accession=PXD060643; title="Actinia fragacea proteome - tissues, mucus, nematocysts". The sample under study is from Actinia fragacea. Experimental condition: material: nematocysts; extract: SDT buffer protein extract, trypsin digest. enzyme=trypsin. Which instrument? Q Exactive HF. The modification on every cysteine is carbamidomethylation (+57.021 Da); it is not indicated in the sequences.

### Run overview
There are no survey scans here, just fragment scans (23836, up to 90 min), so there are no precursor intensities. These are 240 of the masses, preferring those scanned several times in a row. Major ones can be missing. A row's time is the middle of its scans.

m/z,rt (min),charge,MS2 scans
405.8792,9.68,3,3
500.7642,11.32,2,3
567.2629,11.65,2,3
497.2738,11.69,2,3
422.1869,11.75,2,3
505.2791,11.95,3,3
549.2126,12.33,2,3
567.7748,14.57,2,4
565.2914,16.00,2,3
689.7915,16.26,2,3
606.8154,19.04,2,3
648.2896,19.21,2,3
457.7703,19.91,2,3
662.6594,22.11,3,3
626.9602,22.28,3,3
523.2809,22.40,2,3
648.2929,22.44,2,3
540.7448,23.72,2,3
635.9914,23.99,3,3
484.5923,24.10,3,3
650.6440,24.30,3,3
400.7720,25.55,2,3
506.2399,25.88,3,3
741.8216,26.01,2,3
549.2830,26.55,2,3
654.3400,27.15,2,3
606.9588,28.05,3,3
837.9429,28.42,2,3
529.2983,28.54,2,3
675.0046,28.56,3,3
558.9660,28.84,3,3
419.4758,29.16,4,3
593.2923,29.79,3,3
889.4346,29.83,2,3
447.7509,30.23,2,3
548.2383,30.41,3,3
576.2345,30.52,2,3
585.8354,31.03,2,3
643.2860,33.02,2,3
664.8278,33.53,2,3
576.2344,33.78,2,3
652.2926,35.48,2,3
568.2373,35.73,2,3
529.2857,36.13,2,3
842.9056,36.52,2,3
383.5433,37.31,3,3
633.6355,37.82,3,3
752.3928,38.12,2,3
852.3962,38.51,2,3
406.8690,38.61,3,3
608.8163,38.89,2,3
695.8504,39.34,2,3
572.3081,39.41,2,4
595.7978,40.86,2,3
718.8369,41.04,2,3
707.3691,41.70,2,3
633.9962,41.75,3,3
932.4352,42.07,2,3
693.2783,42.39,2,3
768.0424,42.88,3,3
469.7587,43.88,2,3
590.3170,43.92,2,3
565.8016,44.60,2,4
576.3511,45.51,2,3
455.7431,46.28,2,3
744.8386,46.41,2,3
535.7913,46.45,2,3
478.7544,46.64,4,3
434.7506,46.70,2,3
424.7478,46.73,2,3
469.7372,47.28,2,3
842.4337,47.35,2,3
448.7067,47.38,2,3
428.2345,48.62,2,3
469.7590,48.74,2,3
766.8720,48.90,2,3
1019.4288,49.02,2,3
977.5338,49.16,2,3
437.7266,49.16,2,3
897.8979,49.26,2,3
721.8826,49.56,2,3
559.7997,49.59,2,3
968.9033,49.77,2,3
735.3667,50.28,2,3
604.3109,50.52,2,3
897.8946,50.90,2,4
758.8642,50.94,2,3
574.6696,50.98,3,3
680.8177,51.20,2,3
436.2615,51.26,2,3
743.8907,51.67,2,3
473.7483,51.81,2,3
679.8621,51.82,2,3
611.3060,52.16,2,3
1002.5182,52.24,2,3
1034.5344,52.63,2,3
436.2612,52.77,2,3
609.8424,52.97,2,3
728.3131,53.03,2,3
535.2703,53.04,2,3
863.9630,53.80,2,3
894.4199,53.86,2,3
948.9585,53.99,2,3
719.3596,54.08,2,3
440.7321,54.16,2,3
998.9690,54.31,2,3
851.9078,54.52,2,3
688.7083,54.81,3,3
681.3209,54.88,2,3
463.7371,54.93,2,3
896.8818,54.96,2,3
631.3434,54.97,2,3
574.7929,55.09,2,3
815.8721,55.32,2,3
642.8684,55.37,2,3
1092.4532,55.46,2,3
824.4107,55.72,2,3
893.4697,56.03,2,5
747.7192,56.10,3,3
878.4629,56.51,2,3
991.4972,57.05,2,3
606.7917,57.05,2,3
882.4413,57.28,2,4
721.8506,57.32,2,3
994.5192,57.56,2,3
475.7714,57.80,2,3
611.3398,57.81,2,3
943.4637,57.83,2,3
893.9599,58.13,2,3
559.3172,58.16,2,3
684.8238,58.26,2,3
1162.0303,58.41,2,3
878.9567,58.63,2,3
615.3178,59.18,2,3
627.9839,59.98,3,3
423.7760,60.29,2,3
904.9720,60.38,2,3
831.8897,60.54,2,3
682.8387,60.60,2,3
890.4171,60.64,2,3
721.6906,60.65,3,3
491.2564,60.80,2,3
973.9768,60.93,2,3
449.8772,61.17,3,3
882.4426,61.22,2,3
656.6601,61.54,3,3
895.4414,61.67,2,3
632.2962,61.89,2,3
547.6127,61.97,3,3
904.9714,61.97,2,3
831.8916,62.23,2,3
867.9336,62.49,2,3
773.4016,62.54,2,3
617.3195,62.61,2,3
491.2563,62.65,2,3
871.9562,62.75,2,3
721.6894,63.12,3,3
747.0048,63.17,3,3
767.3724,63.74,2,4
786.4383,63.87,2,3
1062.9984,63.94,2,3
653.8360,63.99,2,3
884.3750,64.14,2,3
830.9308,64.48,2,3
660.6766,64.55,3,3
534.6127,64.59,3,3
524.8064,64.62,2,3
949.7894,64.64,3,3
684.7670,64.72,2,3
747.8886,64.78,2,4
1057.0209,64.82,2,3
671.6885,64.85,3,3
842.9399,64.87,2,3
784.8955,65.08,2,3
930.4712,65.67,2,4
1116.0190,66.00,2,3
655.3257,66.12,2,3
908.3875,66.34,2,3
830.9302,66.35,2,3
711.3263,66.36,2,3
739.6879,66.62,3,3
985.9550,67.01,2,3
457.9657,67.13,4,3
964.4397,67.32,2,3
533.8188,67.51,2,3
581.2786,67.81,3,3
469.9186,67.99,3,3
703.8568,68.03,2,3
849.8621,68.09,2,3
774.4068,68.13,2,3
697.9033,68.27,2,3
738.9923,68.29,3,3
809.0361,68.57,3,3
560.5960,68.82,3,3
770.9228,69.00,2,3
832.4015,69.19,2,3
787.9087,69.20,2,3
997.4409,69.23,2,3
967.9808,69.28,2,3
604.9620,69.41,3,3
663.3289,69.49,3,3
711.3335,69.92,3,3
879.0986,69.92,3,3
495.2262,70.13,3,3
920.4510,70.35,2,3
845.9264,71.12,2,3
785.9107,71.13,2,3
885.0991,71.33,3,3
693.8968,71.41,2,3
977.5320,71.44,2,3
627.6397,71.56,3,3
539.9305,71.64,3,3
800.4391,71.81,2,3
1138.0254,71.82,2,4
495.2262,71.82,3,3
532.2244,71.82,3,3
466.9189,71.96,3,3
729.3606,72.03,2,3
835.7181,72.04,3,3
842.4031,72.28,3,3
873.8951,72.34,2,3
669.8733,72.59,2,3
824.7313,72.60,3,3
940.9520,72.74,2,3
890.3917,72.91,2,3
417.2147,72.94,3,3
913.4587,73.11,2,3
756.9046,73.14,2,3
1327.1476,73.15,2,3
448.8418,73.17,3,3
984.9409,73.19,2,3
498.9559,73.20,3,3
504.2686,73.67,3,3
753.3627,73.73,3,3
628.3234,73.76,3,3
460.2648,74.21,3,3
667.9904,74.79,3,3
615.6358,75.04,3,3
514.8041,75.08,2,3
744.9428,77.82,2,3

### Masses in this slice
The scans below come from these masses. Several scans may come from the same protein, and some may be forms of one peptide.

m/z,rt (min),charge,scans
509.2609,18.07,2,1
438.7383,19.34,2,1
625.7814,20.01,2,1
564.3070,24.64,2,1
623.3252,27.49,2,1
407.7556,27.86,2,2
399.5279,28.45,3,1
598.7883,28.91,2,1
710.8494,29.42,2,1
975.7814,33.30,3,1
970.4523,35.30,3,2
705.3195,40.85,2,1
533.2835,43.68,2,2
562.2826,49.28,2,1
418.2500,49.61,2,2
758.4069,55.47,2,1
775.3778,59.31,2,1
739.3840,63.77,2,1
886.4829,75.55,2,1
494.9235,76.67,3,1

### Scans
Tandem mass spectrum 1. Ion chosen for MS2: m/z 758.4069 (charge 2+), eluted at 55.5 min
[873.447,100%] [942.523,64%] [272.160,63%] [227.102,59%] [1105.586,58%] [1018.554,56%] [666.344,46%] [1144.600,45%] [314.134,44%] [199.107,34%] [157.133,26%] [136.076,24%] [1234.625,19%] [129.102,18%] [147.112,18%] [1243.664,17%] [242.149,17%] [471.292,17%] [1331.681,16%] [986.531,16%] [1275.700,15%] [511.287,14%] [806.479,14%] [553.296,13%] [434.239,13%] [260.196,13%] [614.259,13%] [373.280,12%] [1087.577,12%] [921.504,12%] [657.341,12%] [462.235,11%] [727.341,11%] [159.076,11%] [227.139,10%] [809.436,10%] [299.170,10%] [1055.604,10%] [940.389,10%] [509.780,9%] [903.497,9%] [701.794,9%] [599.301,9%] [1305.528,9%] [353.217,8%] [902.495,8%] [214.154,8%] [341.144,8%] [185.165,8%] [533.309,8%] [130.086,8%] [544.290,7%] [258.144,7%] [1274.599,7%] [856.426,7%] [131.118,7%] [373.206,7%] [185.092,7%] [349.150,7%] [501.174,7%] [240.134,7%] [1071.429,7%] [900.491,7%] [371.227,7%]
Fragment matches: 147.112 -> y1, 260.196 -> y2, 373.280 -> y3, 806.479 -> y7, 921.504 -> y8, 1018.554 -> y9, 509.780 -> y9^2, 1105.586 -> y10, 553.296 -> y10^2, 1234.625 -> y11, 1331.681 -> y12, 666.344 -> y12^2, 129.102 -> y1-H2O, 130.086 -> y1-NH3, 903.497 -> y8-H2O, 1087.577 -> y10-H2O, 544.290 -> y10-H2O^2, 657.341 -> y12-H2O^2, 157.133 -> a2, 314.134 -> internal PES, 136.076 -> Y immonium
Candidate: ALPESPDGNYVLLK - 99%
From: Multifunctional protein ADE2-like (LOC116293642, A0A6P8HPG3, Actinia tenebrosa)

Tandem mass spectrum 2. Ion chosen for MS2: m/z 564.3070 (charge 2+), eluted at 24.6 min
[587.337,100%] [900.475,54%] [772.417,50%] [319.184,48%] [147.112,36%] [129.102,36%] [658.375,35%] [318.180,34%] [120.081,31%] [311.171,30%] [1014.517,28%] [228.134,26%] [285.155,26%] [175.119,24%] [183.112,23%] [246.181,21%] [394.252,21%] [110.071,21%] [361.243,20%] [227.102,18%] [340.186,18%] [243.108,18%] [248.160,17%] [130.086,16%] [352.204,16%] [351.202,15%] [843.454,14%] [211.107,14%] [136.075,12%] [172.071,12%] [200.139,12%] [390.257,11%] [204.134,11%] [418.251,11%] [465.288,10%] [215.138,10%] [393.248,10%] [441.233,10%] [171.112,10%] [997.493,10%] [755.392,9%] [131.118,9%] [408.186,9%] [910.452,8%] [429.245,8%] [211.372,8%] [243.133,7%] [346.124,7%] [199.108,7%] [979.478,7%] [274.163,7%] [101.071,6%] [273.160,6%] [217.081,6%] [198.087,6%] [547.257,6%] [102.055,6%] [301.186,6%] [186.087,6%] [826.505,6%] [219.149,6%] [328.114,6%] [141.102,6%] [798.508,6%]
Fragment matches: 147.112 -> y1, 248.160 -> y2, 361.243 -> y3, 587.337 -> y5, 658.375 -> y6, 772.417 -> y7, 843.454 -> y8, 900.475 -> y9, 1014.517 -> y10, 228.134 -> b2, 285.155 -> b3, 129.102 -> y1-H2O, 130.086 -> y1-NH3, 755.392 -> y7-NH3, 997.493 -> y10-NH3, 211.107 -> b2-NH3, 200.139 -> a2, 172.071 -> internal NG, 186.087 -> internal AN, 199.108 -> internal PE-CO, 215.138 -> internal LT, 227.102 -> internal PE, 243.108 -> internal NGA, 243.133 -> internal EL, 340.186 -> internal PEL, 441.233 -> internal PELT, 102.055 -> E immonium
Candidate: INGANAPELTK - 99%
From: Glutaredoxin-3-like (LOC116308978, A0A6P8JCN5, Actinia tenebrosa)

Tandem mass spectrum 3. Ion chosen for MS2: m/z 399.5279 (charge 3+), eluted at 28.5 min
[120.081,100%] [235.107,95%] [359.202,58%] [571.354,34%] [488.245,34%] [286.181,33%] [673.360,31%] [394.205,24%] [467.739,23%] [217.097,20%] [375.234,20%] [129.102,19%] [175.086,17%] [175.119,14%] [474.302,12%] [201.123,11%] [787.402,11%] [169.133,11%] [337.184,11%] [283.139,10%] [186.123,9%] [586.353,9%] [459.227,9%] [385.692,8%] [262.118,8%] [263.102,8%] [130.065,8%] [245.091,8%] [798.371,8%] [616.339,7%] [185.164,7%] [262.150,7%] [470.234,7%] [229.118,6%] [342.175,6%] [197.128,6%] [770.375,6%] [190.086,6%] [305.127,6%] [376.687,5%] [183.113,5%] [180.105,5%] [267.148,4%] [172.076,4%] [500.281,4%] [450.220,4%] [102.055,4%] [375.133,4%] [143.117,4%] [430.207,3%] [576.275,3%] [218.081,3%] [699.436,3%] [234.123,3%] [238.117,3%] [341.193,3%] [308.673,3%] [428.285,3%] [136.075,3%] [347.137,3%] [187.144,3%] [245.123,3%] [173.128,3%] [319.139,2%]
Fragment matches: 175.119 -> y1, 262.150 -> y2, 359.202 -> y3, 180.105 -> y3^2, 488.245 -> y4, 616.339 -> y5, 308.673 -> y5^2, 673.360 -> y6, 337.184 -> y6^2, 787.402 -> y7, 394.205 -> y7^2, 467.739 -> y8^2, 263.102 -> b2, 245.123 -> y2-NH3, 341.193 -> y3-H2O, 342.175 -> y3-NH3, 470.234 -> y4-H2O, 770.375 -> y7-NH3, 385.692 -> y7-NH3^2, 459.227 -> y8-NH3^2, 245.091 -> b2-H2O, 235.107 -> a2, 186.123 -> internal GK, 234.123 -> internal FN-CO, 262.118 -> internal FN, 319.139 -> internal FNG, 102.055 -> E immonium, 120.081 -> F immonium
Candidate: DFFNGKEPSR - 99%
From: Endoplasmic reticulum chaperone BIP (LOC116298213, A0A6P8IAZ2, Actinia tenebrosa)

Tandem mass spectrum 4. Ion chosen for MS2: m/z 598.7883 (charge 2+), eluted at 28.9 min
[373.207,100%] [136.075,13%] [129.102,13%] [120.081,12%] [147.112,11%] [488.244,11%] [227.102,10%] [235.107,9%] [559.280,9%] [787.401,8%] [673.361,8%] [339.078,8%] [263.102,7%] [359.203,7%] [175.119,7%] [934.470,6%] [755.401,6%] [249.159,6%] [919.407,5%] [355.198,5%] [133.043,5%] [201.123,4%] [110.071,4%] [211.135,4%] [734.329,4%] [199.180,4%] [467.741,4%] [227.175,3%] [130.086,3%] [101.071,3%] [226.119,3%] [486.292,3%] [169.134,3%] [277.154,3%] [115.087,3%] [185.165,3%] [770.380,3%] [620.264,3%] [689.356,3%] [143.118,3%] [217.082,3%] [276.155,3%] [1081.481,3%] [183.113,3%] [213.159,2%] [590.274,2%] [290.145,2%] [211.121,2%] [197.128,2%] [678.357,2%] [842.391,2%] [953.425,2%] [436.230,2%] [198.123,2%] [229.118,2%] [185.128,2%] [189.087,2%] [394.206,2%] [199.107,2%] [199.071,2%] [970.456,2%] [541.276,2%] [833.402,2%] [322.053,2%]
Same neutral mass as scan 3, in a different charge state and at about the same time. The peaks in common include scan 3's b2, y1, y3, y4, y6, y7, y7^2 and y8^2.
Fragment matches: 175.119 -> y1, 359.203 -> y3, 488.244 -> y4, 673.361 -> y6, 787.401 -> y7, 394.206 -> y7^2, 934.470 -> y8, 467.741 -> y8^2, 541.276 -> y9^2, 263.102 -> b2, 770.380 -> y7-NH3, 235.107 -> a2, 590.274 -> precursor-NH3^2, 355.198 -> internal KEP, 120.081 -> F immonium
Candidate: DFFNGKEPSR - 99%
From: Endoplasmic reticulum chaperone BIP (LOC116298213, A0A6P8IAZ2, Actinia tenebrosa)

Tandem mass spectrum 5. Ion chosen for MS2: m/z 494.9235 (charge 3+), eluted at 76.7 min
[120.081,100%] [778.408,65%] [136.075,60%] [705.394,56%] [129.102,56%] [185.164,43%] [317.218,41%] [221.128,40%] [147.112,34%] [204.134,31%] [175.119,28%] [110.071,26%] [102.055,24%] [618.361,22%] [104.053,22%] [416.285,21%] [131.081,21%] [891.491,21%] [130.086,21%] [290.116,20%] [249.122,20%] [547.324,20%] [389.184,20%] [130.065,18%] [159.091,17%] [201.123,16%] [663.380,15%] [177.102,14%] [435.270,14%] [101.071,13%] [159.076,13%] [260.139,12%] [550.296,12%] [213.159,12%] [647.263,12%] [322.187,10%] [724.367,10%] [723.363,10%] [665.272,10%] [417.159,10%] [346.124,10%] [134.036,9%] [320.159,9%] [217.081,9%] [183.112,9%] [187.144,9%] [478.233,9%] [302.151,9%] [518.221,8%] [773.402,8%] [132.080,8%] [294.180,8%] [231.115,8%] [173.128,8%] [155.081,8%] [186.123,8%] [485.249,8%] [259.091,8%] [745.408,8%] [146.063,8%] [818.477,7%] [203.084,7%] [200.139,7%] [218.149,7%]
Fragment matches: 147.112 -> y1, 204.134 -> y2, 317.218 -> y3, 416.285 -> y4, 249.122 -> b2, 320.159 -> b3, 129.102 -> y1-H2O, 130.086 -> y1-NH3, 186.123 -> y2-H2O, 231.115 -> b2-H2O, 302.151 -> b3-H2O, 221.128 -> a2, 102.055 -> E immonium, 104.053 -> M immonium, 120.081 -> F immonium
Candidate: TFAAEEISAM[+15.9949]VLGK - 90%
From: Endoplasmic reticulum chaperone BIP (LOC116298213, A0A6P8IAZ2, Actinia tenebrosa)

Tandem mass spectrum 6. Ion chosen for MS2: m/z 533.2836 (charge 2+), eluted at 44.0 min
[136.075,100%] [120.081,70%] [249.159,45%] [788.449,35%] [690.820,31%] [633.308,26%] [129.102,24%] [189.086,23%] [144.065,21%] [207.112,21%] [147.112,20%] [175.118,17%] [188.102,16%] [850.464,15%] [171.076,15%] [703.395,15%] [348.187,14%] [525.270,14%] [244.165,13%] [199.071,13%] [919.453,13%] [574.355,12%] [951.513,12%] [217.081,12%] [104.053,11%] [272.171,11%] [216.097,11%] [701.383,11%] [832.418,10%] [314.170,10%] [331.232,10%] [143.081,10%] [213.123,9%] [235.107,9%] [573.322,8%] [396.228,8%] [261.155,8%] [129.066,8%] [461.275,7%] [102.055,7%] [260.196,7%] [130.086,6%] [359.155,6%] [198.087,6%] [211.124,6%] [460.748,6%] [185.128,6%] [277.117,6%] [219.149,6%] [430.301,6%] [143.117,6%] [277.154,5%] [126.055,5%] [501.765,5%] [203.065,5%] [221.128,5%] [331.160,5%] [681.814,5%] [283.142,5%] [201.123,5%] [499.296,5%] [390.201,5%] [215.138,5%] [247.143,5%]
Fragment matches: 147.112 -> y1, 261.155 -> y2, 348.187 -> y3, 461.275 -> y4, 574.355 -> y5, 703.395 -> y6, 850.464 -> y7, 951.513 -> y8, 216.097 -> b2, 919.453 -> b8, 129.102 -> y1-H2O, 130.086 -> y1-NH3, 331.160 -> y3-NH3, 198.087 -> b2-H2O, 199.071 -> b2-NH3, 188.102 -> a2, 390.201 -> internal FEL, 102.055 -> E immonium, 120.081 -> F immonium
Candidate: NTFELLSNK - 99%
From: Ubiquitin carboxyl-terminal hydrolase (LOC116307620, A0A6P8J7D9, Actinia tenebrosa)

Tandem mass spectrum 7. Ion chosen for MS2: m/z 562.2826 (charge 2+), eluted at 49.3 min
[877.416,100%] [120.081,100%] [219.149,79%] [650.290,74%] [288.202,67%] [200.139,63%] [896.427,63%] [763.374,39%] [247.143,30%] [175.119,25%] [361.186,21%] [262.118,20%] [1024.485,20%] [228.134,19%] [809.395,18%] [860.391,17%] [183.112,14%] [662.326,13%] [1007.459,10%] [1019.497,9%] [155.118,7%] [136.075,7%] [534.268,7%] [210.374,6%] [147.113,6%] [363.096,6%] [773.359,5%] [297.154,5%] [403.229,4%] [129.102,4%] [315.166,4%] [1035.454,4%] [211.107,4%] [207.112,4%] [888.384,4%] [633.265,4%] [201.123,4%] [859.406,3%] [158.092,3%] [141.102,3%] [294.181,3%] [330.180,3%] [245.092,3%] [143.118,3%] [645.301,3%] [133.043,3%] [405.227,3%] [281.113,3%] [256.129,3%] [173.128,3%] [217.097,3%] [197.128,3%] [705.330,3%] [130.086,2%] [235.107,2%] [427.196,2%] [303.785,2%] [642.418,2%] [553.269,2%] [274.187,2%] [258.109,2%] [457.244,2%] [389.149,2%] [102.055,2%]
Fragment matches: 175.119 -> y1, 288.202 -> y2, 403.229 -> y3, 650.290 -> y5, 763.374 -> y6, 877.416 -> y7, 1024.485 -> y8, 247.143 -> b2, 361.186 -> b3, 158.092 -> y1-NH3, 633.265 -> y5-NH3, 859.406 -> y7-H2O, 860.391 -> y7-NH3, 1007.459 -> y8-NH3, 457.244 -> b4-NH3, 219.149 -> a2, 553.269 -> precursor-H2O^2, 173.128 -> internal LS-CO, 183.112 -> internal LS-H2O, 200.139 -> internal NL-CO, 201.123 -> internal LS, 228.134 -> internal NL, 262.118 -> internal FN, 297.154 -> internal NLS-H2O, 315.166 -> internal NLS, 363.096 -> internal SCD, 389.149 -> internal CDL, 120.081 -> F immonium, 133.043 -> C(cam) immonium
Candidate: VFNLSCDLR - 99%
From: Multifunctional protein ADE2-like (LOC116293642, A0A6P8HPG3, Actinia tenebrosa)

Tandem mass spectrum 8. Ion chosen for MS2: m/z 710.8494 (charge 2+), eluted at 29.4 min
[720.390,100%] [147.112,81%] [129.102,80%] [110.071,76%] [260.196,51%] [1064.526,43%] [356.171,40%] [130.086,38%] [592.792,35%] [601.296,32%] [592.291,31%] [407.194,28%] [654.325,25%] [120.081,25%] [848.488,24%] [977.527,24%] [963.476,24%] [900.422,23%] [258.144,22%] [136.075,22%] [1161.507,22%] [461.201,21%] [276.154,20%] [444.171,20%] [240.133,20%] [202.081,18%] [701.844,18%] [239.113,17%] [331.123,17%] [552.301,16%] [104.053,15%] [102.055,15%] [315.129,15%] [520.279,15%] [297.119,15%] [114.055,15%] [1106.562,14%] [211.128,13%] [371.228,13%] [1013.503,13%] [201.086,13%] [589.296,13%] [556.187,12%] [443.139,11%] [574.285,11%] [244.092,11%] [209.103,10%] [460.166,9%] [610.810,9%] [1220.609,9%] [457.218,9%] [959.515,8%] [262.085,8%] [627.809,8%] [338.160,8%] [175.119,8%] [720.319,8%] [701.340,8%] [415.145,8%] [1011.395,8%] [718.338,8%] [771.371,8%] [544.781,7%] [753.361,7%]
Fragment matches: 147.112 -> y1, 260.196 -> y2, 552.301 -> y4, 720.390 -> y6, 848.488 -> y7, 977.527 -> y8, 1106.562 -> y9, 1220.609 -> y10, 610.810 -> y10^2, 654.325 -> y11^2, 114.055 -> b1, 201.086 -> b2, 315.129 -> b3, 444.171 -> b4, 1161.507 -> b10, 129.102 -> y1-H2O, 130.086 -> y1-NH3, 371.228 -> y3-H2O, 959.515 -> y8-H2O, 544.781 -> y9-H2O^2, 297.119 -> b3-H2O, 556.187 -> b5-NH3, 701.844 -> precursor-H2O^2, 202.081 -> internal SN, 240.133 -> internal EK-H2O, 244.092 -> internal NE, 258.144 -> internal EK, 331.123 -> internal SNE, 460.166 -> internal SNEE, 461.201 -> internal PAYE, 574.285 -> internal PAYEL, 102.055 -> E immonium, 136.075 -> Y immonium
Candidate: [+42.0106]-ASNEEKPAYELK - 99%
From: Multifunctional protein ADE2-like (LOC116293642, A0A6P8HPG3, Actinia tenebrosa)

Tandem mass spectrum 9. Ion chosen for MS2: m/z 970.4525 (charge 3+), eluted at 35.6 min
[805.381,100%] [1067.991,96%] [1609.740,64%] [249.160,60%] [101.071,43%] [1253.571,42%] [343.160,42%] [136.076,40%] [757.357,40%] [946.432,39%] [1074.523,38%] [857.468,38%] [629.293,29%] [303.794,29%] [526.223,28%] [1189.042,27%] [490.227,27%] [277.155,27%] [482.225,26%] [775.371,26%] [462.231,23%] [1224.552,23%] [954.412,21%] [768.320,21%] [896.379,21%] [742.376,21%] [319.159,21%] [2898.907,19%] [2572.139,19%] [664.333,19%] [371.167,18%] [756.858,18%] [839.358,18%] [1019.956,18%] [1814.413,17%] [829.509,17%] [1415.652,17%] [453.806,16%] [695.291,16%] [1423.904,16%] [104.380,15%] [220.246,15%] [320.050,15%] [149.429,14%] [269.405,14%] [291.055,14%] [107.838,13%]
Fragment matches: 946.432 -> y8, 1074.523 -> y9, 1415.652 -> y12, 756.858 -> y13^2, 1609.740 -> y14, 805.381 -> y14^2, 1067.991 -> y21^2, 1189.042 -> y24^2, 1224.552 -> y25^2, 277.155 -> b2, 462.231 -> b4, 775.371 -> b8, 629.293 -> b7-H2O, 757.357 -> b8-H2O, 249.160 -> a2, 664.333 -> internal PPPEDK, 101.071 -> Q immonium, 136.076 -> Y immonium
Candidate: LYQGAGGQPGGEGGAPPPEDKPTEDKDEL - 90%
From: Endoplasmic reticulum chaperone BIP (LOC116298213, A0A6P8IAZ2, Actinia tenebrosa)

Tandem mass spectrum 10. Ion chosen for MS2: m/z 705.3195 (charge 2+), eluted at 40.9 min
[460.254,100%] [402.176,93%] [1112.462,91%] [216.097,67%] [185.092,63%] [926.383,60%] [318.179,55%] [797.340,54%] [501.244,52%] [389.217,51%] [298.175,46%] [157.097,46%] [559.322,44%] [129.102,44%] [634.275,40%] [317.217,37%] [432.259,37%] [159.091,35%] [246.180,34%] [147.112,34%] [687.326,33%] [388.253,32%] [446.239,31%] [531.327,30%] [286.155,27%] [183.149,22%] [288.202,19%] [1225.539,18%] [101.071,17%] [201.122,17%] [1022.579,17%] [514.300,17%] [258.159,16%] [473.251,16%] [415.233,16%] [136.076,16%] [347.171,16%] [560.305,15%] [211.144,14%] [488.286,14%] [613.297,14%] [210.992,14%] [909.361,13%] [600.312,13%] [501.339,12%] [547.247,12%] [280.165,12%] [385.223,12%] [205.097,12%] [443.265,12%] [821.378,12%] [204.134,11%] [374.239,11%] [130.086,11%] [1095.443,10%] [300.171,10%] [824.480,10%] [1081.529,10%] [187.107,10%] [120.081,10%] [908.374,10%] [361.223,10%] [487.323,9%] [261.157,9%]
Fragment matches: 147.112 -> y1, 204.134 -> y2, 318.179 -> y3, 547.247 -> y5, 634.275 -> y6, 797.340 -> y7, 926.383 -> y8, 1112.462 -> y9, 1225.539 -> y10, 185.092 -> b2, 298.175 -> b3, 613.297 -> b5, 129.102 -> y1-H2O, 130.086 -> y1-NH3, 187.107 -> y2-NH3, 908.374 -> y8-H2O, 909.361 -> y8-NH3, 1095.443 -> y9-NH3, 280.165 -> b3-H2O, 157.097 -> a2, 136.076 -> Y immonium, 159.091 -> W immonium
Candidate: SPIWEYSNDNGK - 99%
From: Receptor-type tyrosine-protein phosphatase alpha-like (LOC116304202, A0A6P8IS06, Actinia tenebrosa)

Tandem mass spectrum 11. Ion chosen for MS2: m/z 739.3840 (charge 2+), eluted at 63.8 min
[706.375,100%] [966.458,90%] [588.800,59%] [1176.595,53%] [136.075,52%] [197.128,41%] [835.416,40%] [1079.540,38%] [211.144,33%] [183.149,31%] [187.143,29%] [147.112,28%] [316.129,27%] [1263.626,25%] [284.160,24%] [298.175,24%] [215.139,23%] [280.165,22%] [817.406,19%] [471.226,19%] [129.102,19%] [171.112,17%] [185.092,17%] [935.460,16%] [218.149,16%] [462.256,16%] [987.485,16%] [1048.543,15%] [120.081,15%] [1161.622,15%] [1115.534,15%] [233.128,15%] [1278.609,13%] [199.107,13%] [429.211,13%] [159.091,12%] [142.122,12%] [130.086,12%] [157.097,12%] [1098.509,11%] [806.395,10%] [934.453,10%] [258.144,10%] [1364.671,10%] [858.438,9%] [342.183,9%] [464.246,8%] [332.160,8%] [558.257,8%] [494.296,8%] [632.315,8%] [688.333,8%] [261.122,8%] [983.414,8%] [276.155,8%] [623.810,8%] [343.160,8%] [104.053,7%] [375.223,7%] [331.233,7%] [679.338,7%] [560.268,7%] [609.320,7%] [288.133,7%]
Fragment matches: 147.112 -> y1, 276.155 -> y2, 375.223 -> y3, 462.256 -> y4, 609.320 -> y5, 706.375 -> y6, 835.416 -> y7, 966.458 -> y8, 1079.540 -> y9, 1176.595 -> y10, 588.800 -> y10^2, 1263.626 -> y11, 632.315 -> y11^2, 1364.671 -> y12, 215.139 -> b2, 129.102 -> y1-H2O, 130.086 -> y1-NH3, 258.144 -> y2-H2O, 817.406 -> y7-H2O, 197.128 -> b2-H2O, 284.160 -> b3-H2O, 494.296 -> b5-H2O, 187.143 -> a2, 157.097 -> internal SP-CO, 183.149 -> internal PL-CO, 185.092 -> internal SP, 211.144 -> internal PL, 280.165 -> internal SPL-H2O, 298.175 -> internal SPL, 332.160 -> internal PFS, 342.183 -> internal PLM, 471.226 -> internal PLME, 560.268 -> internal PFSVE, 104.053 -> M immonium, 120.081 -> F immonium
Candidate: ITSPLMEPFSVEK - 99%
From: Proteasome subunit alpha type (LOC116305451, A0A6P8IZM9, Actinia tenebrosa)
Apparently also in the isolation window: WELLQQVDTSTR/2 at m/z 738.38, with 316.129 -> b2, 429.211 -> b3, 464.246 -> y4, 806.395 -> y7, 934.453 -> y8

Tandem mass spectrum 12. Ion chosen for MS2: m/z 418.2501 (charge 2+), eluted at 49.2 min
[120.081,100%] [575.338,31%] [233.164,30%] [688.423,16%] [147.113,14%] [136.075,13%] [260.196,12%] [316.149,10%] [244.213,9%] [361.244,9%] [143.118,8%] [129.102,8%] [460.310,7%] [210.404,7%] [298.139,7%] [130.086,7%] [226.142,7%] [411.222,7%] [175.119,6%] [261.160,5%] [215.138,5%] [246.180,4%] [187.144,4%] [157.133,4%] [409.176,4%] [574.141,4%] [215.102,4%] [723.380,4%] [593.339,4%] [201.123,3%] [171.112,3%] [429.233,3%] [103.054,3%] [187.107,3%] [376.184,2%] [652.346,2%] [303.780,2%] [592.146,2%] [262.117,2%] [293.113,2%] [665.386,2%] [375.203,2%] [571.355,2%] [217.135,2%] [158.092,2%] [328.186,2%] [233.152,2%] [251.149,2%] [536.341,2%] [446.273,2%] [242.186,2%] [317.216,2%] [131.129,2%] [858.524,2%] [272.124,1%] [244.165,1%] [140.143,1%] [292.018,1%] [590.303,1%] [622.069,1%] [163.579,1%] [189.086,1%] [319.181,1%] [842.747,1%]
Fragment matches: 147.113 -> y1, 260.196 -> y2, 361.244 -> y3, 460.310 -> y4, 575.338 -> y5, 688.423 -> y6, 261.160 -> b2, 376.184 -> b3, 129.102 -> y1-H2O, 130.086 -> y1-NH3, 242.186 -> y2-H2O, 233.164 -> a2, 187.107 -> internal DV-CO, 187.144 -> internal TL-CO, 201.123 -> internal VT, 215.102 -> internal DV, 215.138 -> internal TL, 298.139 -> internal DVT-H2O, 316.149 -> internal DVT, 328.186 -> internal LDV, 429.233 -> internal LDVT, 120.081 -> F immonium
Candidate: FLDVTLK - 99%
From: CTP synthase (LOC116308857, A0A6P8J554, Actinia tenebrosa)

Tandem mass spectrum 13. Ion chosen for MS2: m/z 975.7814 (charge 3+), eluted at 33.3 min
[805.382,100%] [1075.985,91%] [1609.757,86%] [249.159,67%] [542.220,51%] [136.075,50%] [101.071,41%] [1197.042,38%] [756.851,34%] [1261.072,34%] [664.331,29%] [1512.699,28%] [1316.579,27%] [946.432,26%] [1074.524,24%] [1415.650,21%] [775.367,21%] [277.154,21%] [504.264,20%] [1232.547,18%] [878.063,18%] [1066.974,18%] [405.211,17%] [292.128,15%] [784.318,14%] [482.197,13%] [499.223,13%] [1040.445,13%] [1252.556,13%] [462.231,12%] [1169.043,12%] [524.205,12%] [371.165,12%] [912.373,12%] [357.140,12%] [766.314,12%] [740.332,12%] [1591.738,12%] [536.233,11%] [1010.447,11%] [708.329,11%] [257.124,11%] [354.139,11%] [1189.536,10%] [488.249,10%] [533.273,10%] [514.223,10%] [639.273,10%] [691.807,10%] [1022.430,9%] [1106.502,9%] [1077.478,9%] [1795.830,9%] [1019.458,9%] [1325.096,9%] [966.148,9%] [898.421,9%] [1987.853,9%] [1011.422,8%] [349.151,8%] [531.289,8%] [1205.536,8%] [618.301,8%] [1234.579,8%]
Fragment matches: 504.264 -> y4, 946.432 -> y8, 1074.524 -> y9, 1189.536 -> y10, 1415.650 -> y12, 708.329 -> y12^2, 1512.699 -> y13, 756.851 -> y13^2, 1609.757 -> y14, 805.382 -> y14^2, 1019.458 -> y20^2, 1075.985 -> y21^2, 1197.042 -> y24^2, 1232.547 -> y25^2, 1261.072 -> y26^2, 1325.096 -> y27^2, 277.154 -> b2, 405.211 -> b3, 462.231 -> b4, 533.273 -> b5, 775.367 -> b8, 1316.579 -> b15, 1591.738 -> y14-H2O, 1010.447 -> y20-H2O^2, 1066.974 -> y21-H2O^2, 1252.556 -> y26-NH3^2, 249.159 -> a2, 257.124 -> internal QGA, 292.128 -> internal YQ, 349.151 -> internal YQG, 357.140 -> internal P[+15.9949]GGE, 536.233 -> internal PPPED, 664.331 -> internal PPPEDK, 101.071 -> Q immonium, 136.075 -> Y immonium
Candidate: LYQGAGGQP[+15.9949]GGEGGAPPPEDKPTEDKDEL - 40%
From: Endoplasmic reticulum chaperone BIP (LOC116298213, A0A6P8IAZ2, Actinia tenebrosa), if the peptide is right

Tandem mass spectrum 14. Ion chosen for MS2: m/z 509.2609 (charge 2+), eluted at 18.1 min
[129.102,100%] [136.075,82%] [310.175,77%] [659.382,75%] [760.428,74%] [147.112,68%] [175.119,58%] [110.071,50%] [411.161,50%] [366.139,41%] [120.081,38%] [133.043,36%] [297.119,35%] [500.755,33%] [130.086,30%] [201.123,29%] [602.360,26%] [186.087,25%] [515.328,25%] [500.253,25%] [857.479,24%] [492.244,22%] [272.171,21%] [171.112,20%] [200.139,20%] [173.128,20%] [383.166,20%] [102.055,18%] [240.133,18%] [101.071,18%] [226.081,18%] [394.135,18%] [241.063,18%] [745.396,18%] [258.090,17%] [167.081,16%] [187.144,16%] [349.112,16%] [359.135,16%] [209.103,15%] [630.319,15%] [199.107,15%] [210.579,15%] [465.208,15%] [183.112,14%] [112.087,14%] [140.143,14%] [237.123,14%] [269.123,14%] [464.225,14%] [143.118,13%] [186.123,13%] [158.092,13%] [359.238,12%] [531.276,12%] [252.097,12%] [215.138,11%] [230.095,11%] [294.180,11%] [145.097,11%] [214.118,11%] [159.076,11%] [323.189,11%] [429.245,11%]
Fragment matches: 175.119 -> y1, 359.238 -> y3, 515.328 -> y5, 602.360 -> y6, 659.382 -> y7, 760.428 -> y8, 857.479 -> y9, 429.245 -> y9^2, 258.090 -> b2, 359.135 -> b3, 158.092 -> y1-NH3, 133.043 -> a1, 230.095 -> a2, 500.253 -> precursor-H2O^2, 112.087 -> R-NH3 immonium
Candidate: CPTGSGVLAR - 75%

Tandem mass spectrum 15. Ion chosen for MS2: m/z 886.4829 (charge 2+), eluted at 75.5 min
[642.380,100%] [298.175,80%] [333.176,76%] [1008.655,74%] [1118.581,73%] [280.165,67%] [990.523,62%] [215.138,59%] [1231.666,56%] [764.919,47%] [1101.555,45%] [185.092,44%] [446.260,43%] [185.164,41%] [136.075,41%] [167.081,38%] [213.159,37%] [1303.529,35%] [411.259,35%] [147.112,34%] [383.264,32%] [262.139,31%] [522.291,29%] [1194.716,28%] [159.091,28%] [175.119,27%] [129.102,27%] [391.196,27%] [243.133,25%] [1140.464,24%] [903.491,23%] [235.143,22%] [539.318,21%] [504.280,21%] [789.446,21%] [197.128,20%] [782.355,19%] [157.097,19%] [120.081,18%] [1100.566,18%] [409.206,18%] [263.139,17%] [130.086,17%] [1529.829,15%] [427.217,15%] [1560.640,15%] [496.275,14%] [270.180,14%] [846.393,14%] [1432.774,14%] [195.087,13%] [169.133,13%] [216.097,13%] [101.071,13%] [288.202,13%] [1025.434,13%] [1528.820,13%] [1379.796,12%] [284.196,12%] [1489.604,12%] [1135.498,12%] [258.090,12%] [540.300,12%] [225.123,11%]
Fragment matches: 175.119 -> y1, 1008.655 -> y10, 1194.716 -> y12, 1379.796 -> y14, 263.139 -> b2, 235.143 -> a2, 101.071 -> Q immonium, 136.075 -> Y immonium
Candidate: VYEGQGEPLVIIAVAGR as its M+1 isotope - 30% / VYEGQ[+0.9840]GEPLVIIAVAGR - 20%
A deamidated peptide is hard to tell from a heavier isotope of the unmodified one.
From: Multifunctional protein ADE2-like (LOC116293642, A0A6P8HPG3, Actinia tenebrosa), if the peptide is right

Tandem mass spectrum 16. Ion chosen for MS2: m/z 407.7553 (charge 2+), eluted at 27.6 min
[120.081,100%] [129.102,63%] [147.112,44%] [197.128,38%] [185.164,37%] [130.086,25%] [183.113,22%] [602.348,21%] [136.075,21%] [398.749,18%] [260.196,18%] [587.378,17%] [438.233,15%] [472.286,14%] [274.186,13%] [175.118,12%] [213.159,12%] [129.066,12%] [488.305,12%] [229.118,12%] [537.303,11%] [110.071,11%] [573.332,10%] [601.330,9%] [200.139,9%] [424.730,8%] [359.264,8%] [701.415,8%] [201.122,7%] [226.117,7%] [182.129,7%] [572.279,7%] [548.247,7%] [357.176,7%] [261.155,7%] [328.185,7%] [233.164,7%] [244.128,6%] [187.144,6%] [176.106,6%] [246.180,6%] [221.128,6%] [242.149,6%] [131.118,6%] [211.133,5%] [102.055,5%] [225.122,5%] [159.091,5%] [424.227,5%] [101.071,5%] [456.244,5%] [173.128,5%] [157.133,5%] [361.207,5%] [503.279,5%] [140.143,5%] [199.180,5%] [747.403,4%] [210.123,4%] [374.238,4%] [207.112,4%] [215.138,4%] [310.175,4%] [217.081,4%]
Fragment matches: 147.112 -> y1, 260.196 -> y2, 359.264 -> y3, 488.305 -> y4, 587.378 -> y5, 456.244 -> b4, 129.102 -> y1-H2O, 130.086 -> y1-NH3, 210.123 -> b2-H2O, 310.175 -> b3-NH3, 438.233 -> b4-H2O, 537.303 -> b5-H2O, 101.071 -> a1, 200.139 -> a2, 398.749 -> precursor-H2O^2, 328.185 -> internal VVE, 102.055 -> E immonium
Candidate: QVVEVLK - 98%
From: Glutaredoxin-3-like (LOC116308978, A0A6P8JCN5, Actinia tenebrosa)

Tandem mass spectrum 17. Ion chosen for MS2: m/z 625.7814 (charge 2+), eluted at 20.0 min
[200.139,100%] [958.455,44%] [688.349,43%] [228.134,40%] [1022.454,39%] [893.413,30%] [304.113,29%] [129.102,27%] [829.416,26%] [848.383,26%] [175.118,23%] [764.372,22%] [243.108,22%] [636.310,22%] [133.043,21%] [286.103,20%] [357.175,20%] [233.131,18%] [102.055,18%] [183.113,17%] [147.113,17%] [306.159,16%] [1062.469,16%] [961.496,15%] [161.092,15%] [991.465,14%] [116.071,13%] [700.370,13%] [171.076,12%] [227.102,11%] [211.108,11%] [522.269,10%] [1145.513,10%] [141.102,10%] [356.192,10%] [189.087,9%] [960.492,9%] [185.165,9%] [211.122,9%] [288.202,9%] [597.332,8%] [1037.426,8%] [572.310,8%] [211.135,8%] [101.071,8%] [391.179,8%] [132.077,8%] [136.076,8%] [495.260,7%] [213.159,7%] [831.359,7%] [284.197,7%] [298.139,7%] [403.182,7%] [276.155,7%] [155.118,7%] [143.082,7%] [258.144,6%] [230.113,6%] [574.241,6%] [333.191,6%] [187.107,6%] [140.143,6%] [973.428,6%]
Fragment matches: 147.113 -> y1, 276.155 -> y2, 391.179 -> y3, 688.349 -> y6, 848.383 -> y7, 1062.469 -> y9, 189.087 -> b2, 304.113 -> b3, 403.182 -> b4, 129.102 -> y1-H2O, 258.144 -> y2-H2O, 831.359 -> y7-NH3, 1145.513 -> y10-H2O, 171.076 -> b2-H2O, 286.103 -> b3-H2O, 161.092 -> a2, 102.055 -> E immonium, 133.043 -> C(cam) immonium
Candidate: STDVCPTVDEK - 99%
From: GTPase-activating protein and VPS9 domain-containing protein 1-like (LOC116290189, A0A6P8HDB2, Actinia tenebrosa)

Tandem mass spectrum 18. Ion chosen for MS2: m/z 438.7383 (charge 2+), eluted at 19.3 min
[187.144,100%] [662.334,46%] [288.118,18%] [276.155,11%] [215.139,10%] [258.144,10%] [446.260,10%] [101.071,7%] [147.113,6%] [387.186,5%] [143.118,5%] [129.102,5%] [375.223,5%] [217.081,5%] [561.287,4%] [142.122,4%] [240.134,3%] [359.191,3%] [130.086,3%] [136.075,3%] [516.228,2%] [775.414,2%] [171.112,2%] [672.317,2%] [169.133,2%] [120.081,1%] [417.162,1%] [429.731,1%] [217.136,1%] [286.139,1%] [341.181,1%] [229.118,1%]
Fragment matches: 147.113 -> y1, 276.155 -> y2, 375.223 -> y3, 446.260 -> y4, 561.287 -> y5, 662.334 -> y6, 775.414 -> y7, 215.139 -> b2, 129.102 -> y1-H2O, 130.086 -> y1-NH3, 258.144 -> y2-H2O, 187.144 -> a2, 429.731 -> precursor-H2O^2, 143.118 -> internal AV-CO, 171.112 -> internal AV, 217.081 -> internal TD, 229.118 -> internal VE, 286.139 -> internal DAV, 288.118 -> internal TDA, 387.186 -> internal TDAV
Candidate: TITDAVEK - 99%
From: Endoplasmic reticulum chaperone BIP (LOC116298213, A0A6P8IAZ2, Actinia tenebrosa)

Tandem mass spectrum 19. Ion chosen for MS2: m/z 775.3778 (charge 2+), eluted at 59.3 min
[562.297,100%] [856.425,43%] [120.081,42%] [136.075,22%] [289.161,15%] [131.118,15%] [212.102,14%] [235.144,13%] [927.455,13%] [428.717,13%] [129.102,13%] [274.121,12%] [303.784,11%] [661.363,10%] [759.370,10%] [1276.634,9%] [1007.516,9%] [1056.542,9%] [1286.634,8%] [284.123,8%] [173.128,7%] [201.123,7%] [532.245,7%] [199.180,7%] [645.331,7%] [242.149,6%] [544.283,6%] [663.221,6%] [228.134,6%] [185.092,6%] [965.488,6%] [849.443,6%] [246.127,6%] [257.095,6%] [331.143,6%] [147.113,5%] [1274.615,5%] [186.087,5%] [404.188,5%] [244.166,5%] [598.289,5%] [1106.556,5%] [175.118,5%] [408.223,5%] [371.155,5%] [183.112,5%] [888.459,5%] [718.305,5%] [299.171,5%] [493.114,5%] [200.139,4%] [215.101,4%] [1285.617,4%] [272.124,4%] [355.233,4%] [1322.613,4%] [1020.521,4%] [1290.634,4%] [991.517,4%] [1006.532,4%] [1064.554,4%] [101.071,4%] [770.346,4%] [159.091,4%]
Fragment matches: 147.113 -> y1, 408.223 -> y4, 562.297 -> y6, 661.363 -> y7, 1276.634 -> y13, 274.121 -> b2, 331.143 -> b3, 663.221 -> b6, 129.102 -> y1-H2O, 246.127 -> a2, 212.102 -> internal PGG, 493.114 -> internal CGCD, 120.081 -> F immonium
Candidate: LCGCDGILVPGGFGK - 99%
From: CTP synthase (LOC116308857, A0A6P8J554, Actinia tenebrosa)
Apparently also in the isolation window: YGIDATNVGDEGGFAPNIQDNR/3 at m/z 775.02, with 175.118 -> y1, 289.161 -> y2, 404.188 -> y3, 532.245 -> y4, 645.331 -> y5, 759.370 -> y6, 856.425 -> y7

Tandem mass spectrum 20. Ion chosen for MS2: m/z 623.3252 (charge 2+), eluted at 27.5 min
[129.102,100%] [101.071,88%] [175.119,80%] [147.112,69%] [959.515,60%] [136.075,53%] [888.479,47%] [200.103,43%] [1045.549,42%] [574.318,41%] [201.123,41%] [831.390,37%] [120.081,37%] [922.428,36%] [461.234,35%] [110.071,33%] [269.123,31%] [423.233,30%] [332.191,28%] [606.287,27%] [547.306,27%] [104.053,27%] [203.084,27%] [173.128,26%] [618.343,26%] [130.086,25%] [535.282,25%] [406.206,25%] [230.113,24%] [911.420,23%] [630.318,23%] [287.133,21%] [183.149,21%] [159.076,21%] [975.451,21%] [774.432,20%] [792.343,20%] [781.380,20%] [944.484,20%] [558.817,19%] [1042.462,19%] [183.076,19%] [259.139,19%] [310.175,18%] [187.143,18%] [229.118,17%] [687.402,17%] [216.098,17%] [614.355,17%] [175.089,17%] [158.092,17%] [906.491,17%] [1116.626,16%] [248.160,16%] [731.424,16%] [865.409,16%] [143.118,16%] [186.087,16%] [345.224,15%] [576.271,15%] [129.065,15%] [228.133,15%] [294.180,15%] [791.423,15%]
Fragment matches: 147.112 -> y1, 332.191 -> y3, 461.234 -> y4, 574.318 -> y5, 687.402 -> y6, 774.432 -> y7, 888.479 -> y8, 959.515 -> y9, 159.076 -> b2, 287.133 -> b3, 129.102 -> y1-H2O, 130.086 -> y1-NH3, 201.123 -> y2-NH3, 535.282 -> y10-H2O^2, 269.123 -> b3-H2O, 259.139 -> a3, 101.071 -> Q immonium
Candidate: ASQANSLLENAK - 99%
From: GTPase-activating protein and VPS9 domain-containing protein 1-like (LOC116290189, A0A6P8HDB2, Actinia tenebrosa)

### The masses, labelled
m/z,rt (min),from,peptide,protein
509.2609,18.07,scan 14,CPTGSGVLAR (uncertain),-
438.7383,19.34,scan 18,TITDAVEK,Endoplasmic reticulum chaperone BIP (A0A6P8IAZ2)
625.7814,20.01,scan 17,STDVCPTVDEK,GTPase-activating protein and VPS9 domain-containing protein 1-like (A0A6P8HDB2)
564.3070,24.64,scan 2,INGANAPELTK,Glutaredoxin-3-like (A0A6P8JCN5)
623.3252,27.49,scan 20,ASQANSLLENAK,GTPase-activating protein and VPS9 domain-containing protein 1-like (A0A6P8HDB2)
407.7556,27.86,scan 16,QVVEVLK,Glutaredoxin-3-like (A0A6P8JCN5)
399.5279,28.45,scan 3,DFFNGKEPSR,Endoplasmic reticulum chaperone BIP (A0A6P8IAZ2)
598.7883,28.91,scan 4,DFFNGKEPSR,Endoplasmic reticulum chaperone BIP (A0A6P8IAZ2)
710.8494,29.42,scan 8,[+42.0106]-ASNEEKPAYELK,Multifunctional protein ADE2-like (A0A6P8HPG3)
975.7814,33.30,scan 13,LYQGAGGQP[+15.9949]GGEGGAPPPEDKPTEDKDEL (only a guess),"Endoplasmic reticulum chaperone BIP (A0A6P8IAZ2), if the peptide is right"
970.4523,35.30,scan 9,LYQGAGGQPGGEGGAPPPEDKPTEDKDEL,Endoplasmic reticulum chaperone BIP (A0A6P8IAZ2)
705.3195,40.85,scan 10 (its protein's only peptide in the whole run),SPIWEYSNDNGK,Receptor-type tyrosine-protein phosphatase alpha-like (A0A6P8IS06) (rests on one peptide)
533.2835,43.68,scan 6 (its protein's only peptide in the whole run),NTFELLSNK,Ubiquitin carboxyl-terminal hydrolase (A0A6P8J7D9) (rests on one peptide)
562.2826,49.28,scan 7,VFNLSCDLR,Multifunctional protein ADE2-like (A0A6P8HPG3)
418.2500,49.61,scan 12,FLDVTLK,CTP synthase (A0A6P8J554)
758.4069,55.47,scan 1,ALPESPDGNYVLLK,Multifunctional protein ADE2-like (A0A6P8HPG3)
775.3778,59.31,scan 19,LCGCDGILVPGGFGK,CTP synthase (A0A6P8J554)
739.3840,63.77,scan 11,ITSPLMEPFSVEK,Proteasome subunit alpha type (A0A6P8IZM9)
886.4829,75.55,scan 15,VYEGQGEPLVIIAVAGR as its M+1 isotope (only a guess),"Multifunctional protein ADE2-like (A0A6P8HPG3), if the peptide is right"
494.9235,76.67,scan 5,TFAAEEISAM[+15.9949]VLGK,Endoplasmic reticulum chaperone BIP (A0A6P8IAZ2)

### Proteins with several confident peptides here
- Scans 1, 7 and 8: 3 peptides of Multifunctional protein ADE2-like (LOC116293642, A0A6P8HPG3, Actinia tenebrosa). These scans cover residues 2-13, 28-41 and 298-306 of its 432 residues. Scan 15 may belong here too.
- Scans 2 and 16: 2 peptides of Glutaredoxin-3-like (LOC116308978, A0A6P8JCN5, Actinia tenebrosa). These scans cover residues 112-122 and 176-182 of its 349 residues.
- Scans 3, 4, 5, 9 and 18: 4 peptides of Endoplasmic reticulum chaperone BIP (LOC116298213, A0A6P8IAZ2, Actinia tenebrosa). These scans cover residues 146-159, 384-393, 600-607 and 641-669 of its 669 residues. Scan 13 may belong here too.
- Scans 12 and 19: 2 peptides of CTP synthase (LOC116308857, A0A6P8J554, Actinia tenebrosa). These scans cover residues 77-83 and 364-378 of its 586 residues.
- Scans 17 and 20: 2 peptides of GTPase-activating protein and VPS9 domain-containing protein 1-like (LOC116290189, A0A6P8HDB2, Actinia tenebrosa). These scans cover residues 70-81 and 1145-1155 of its 1353 residues.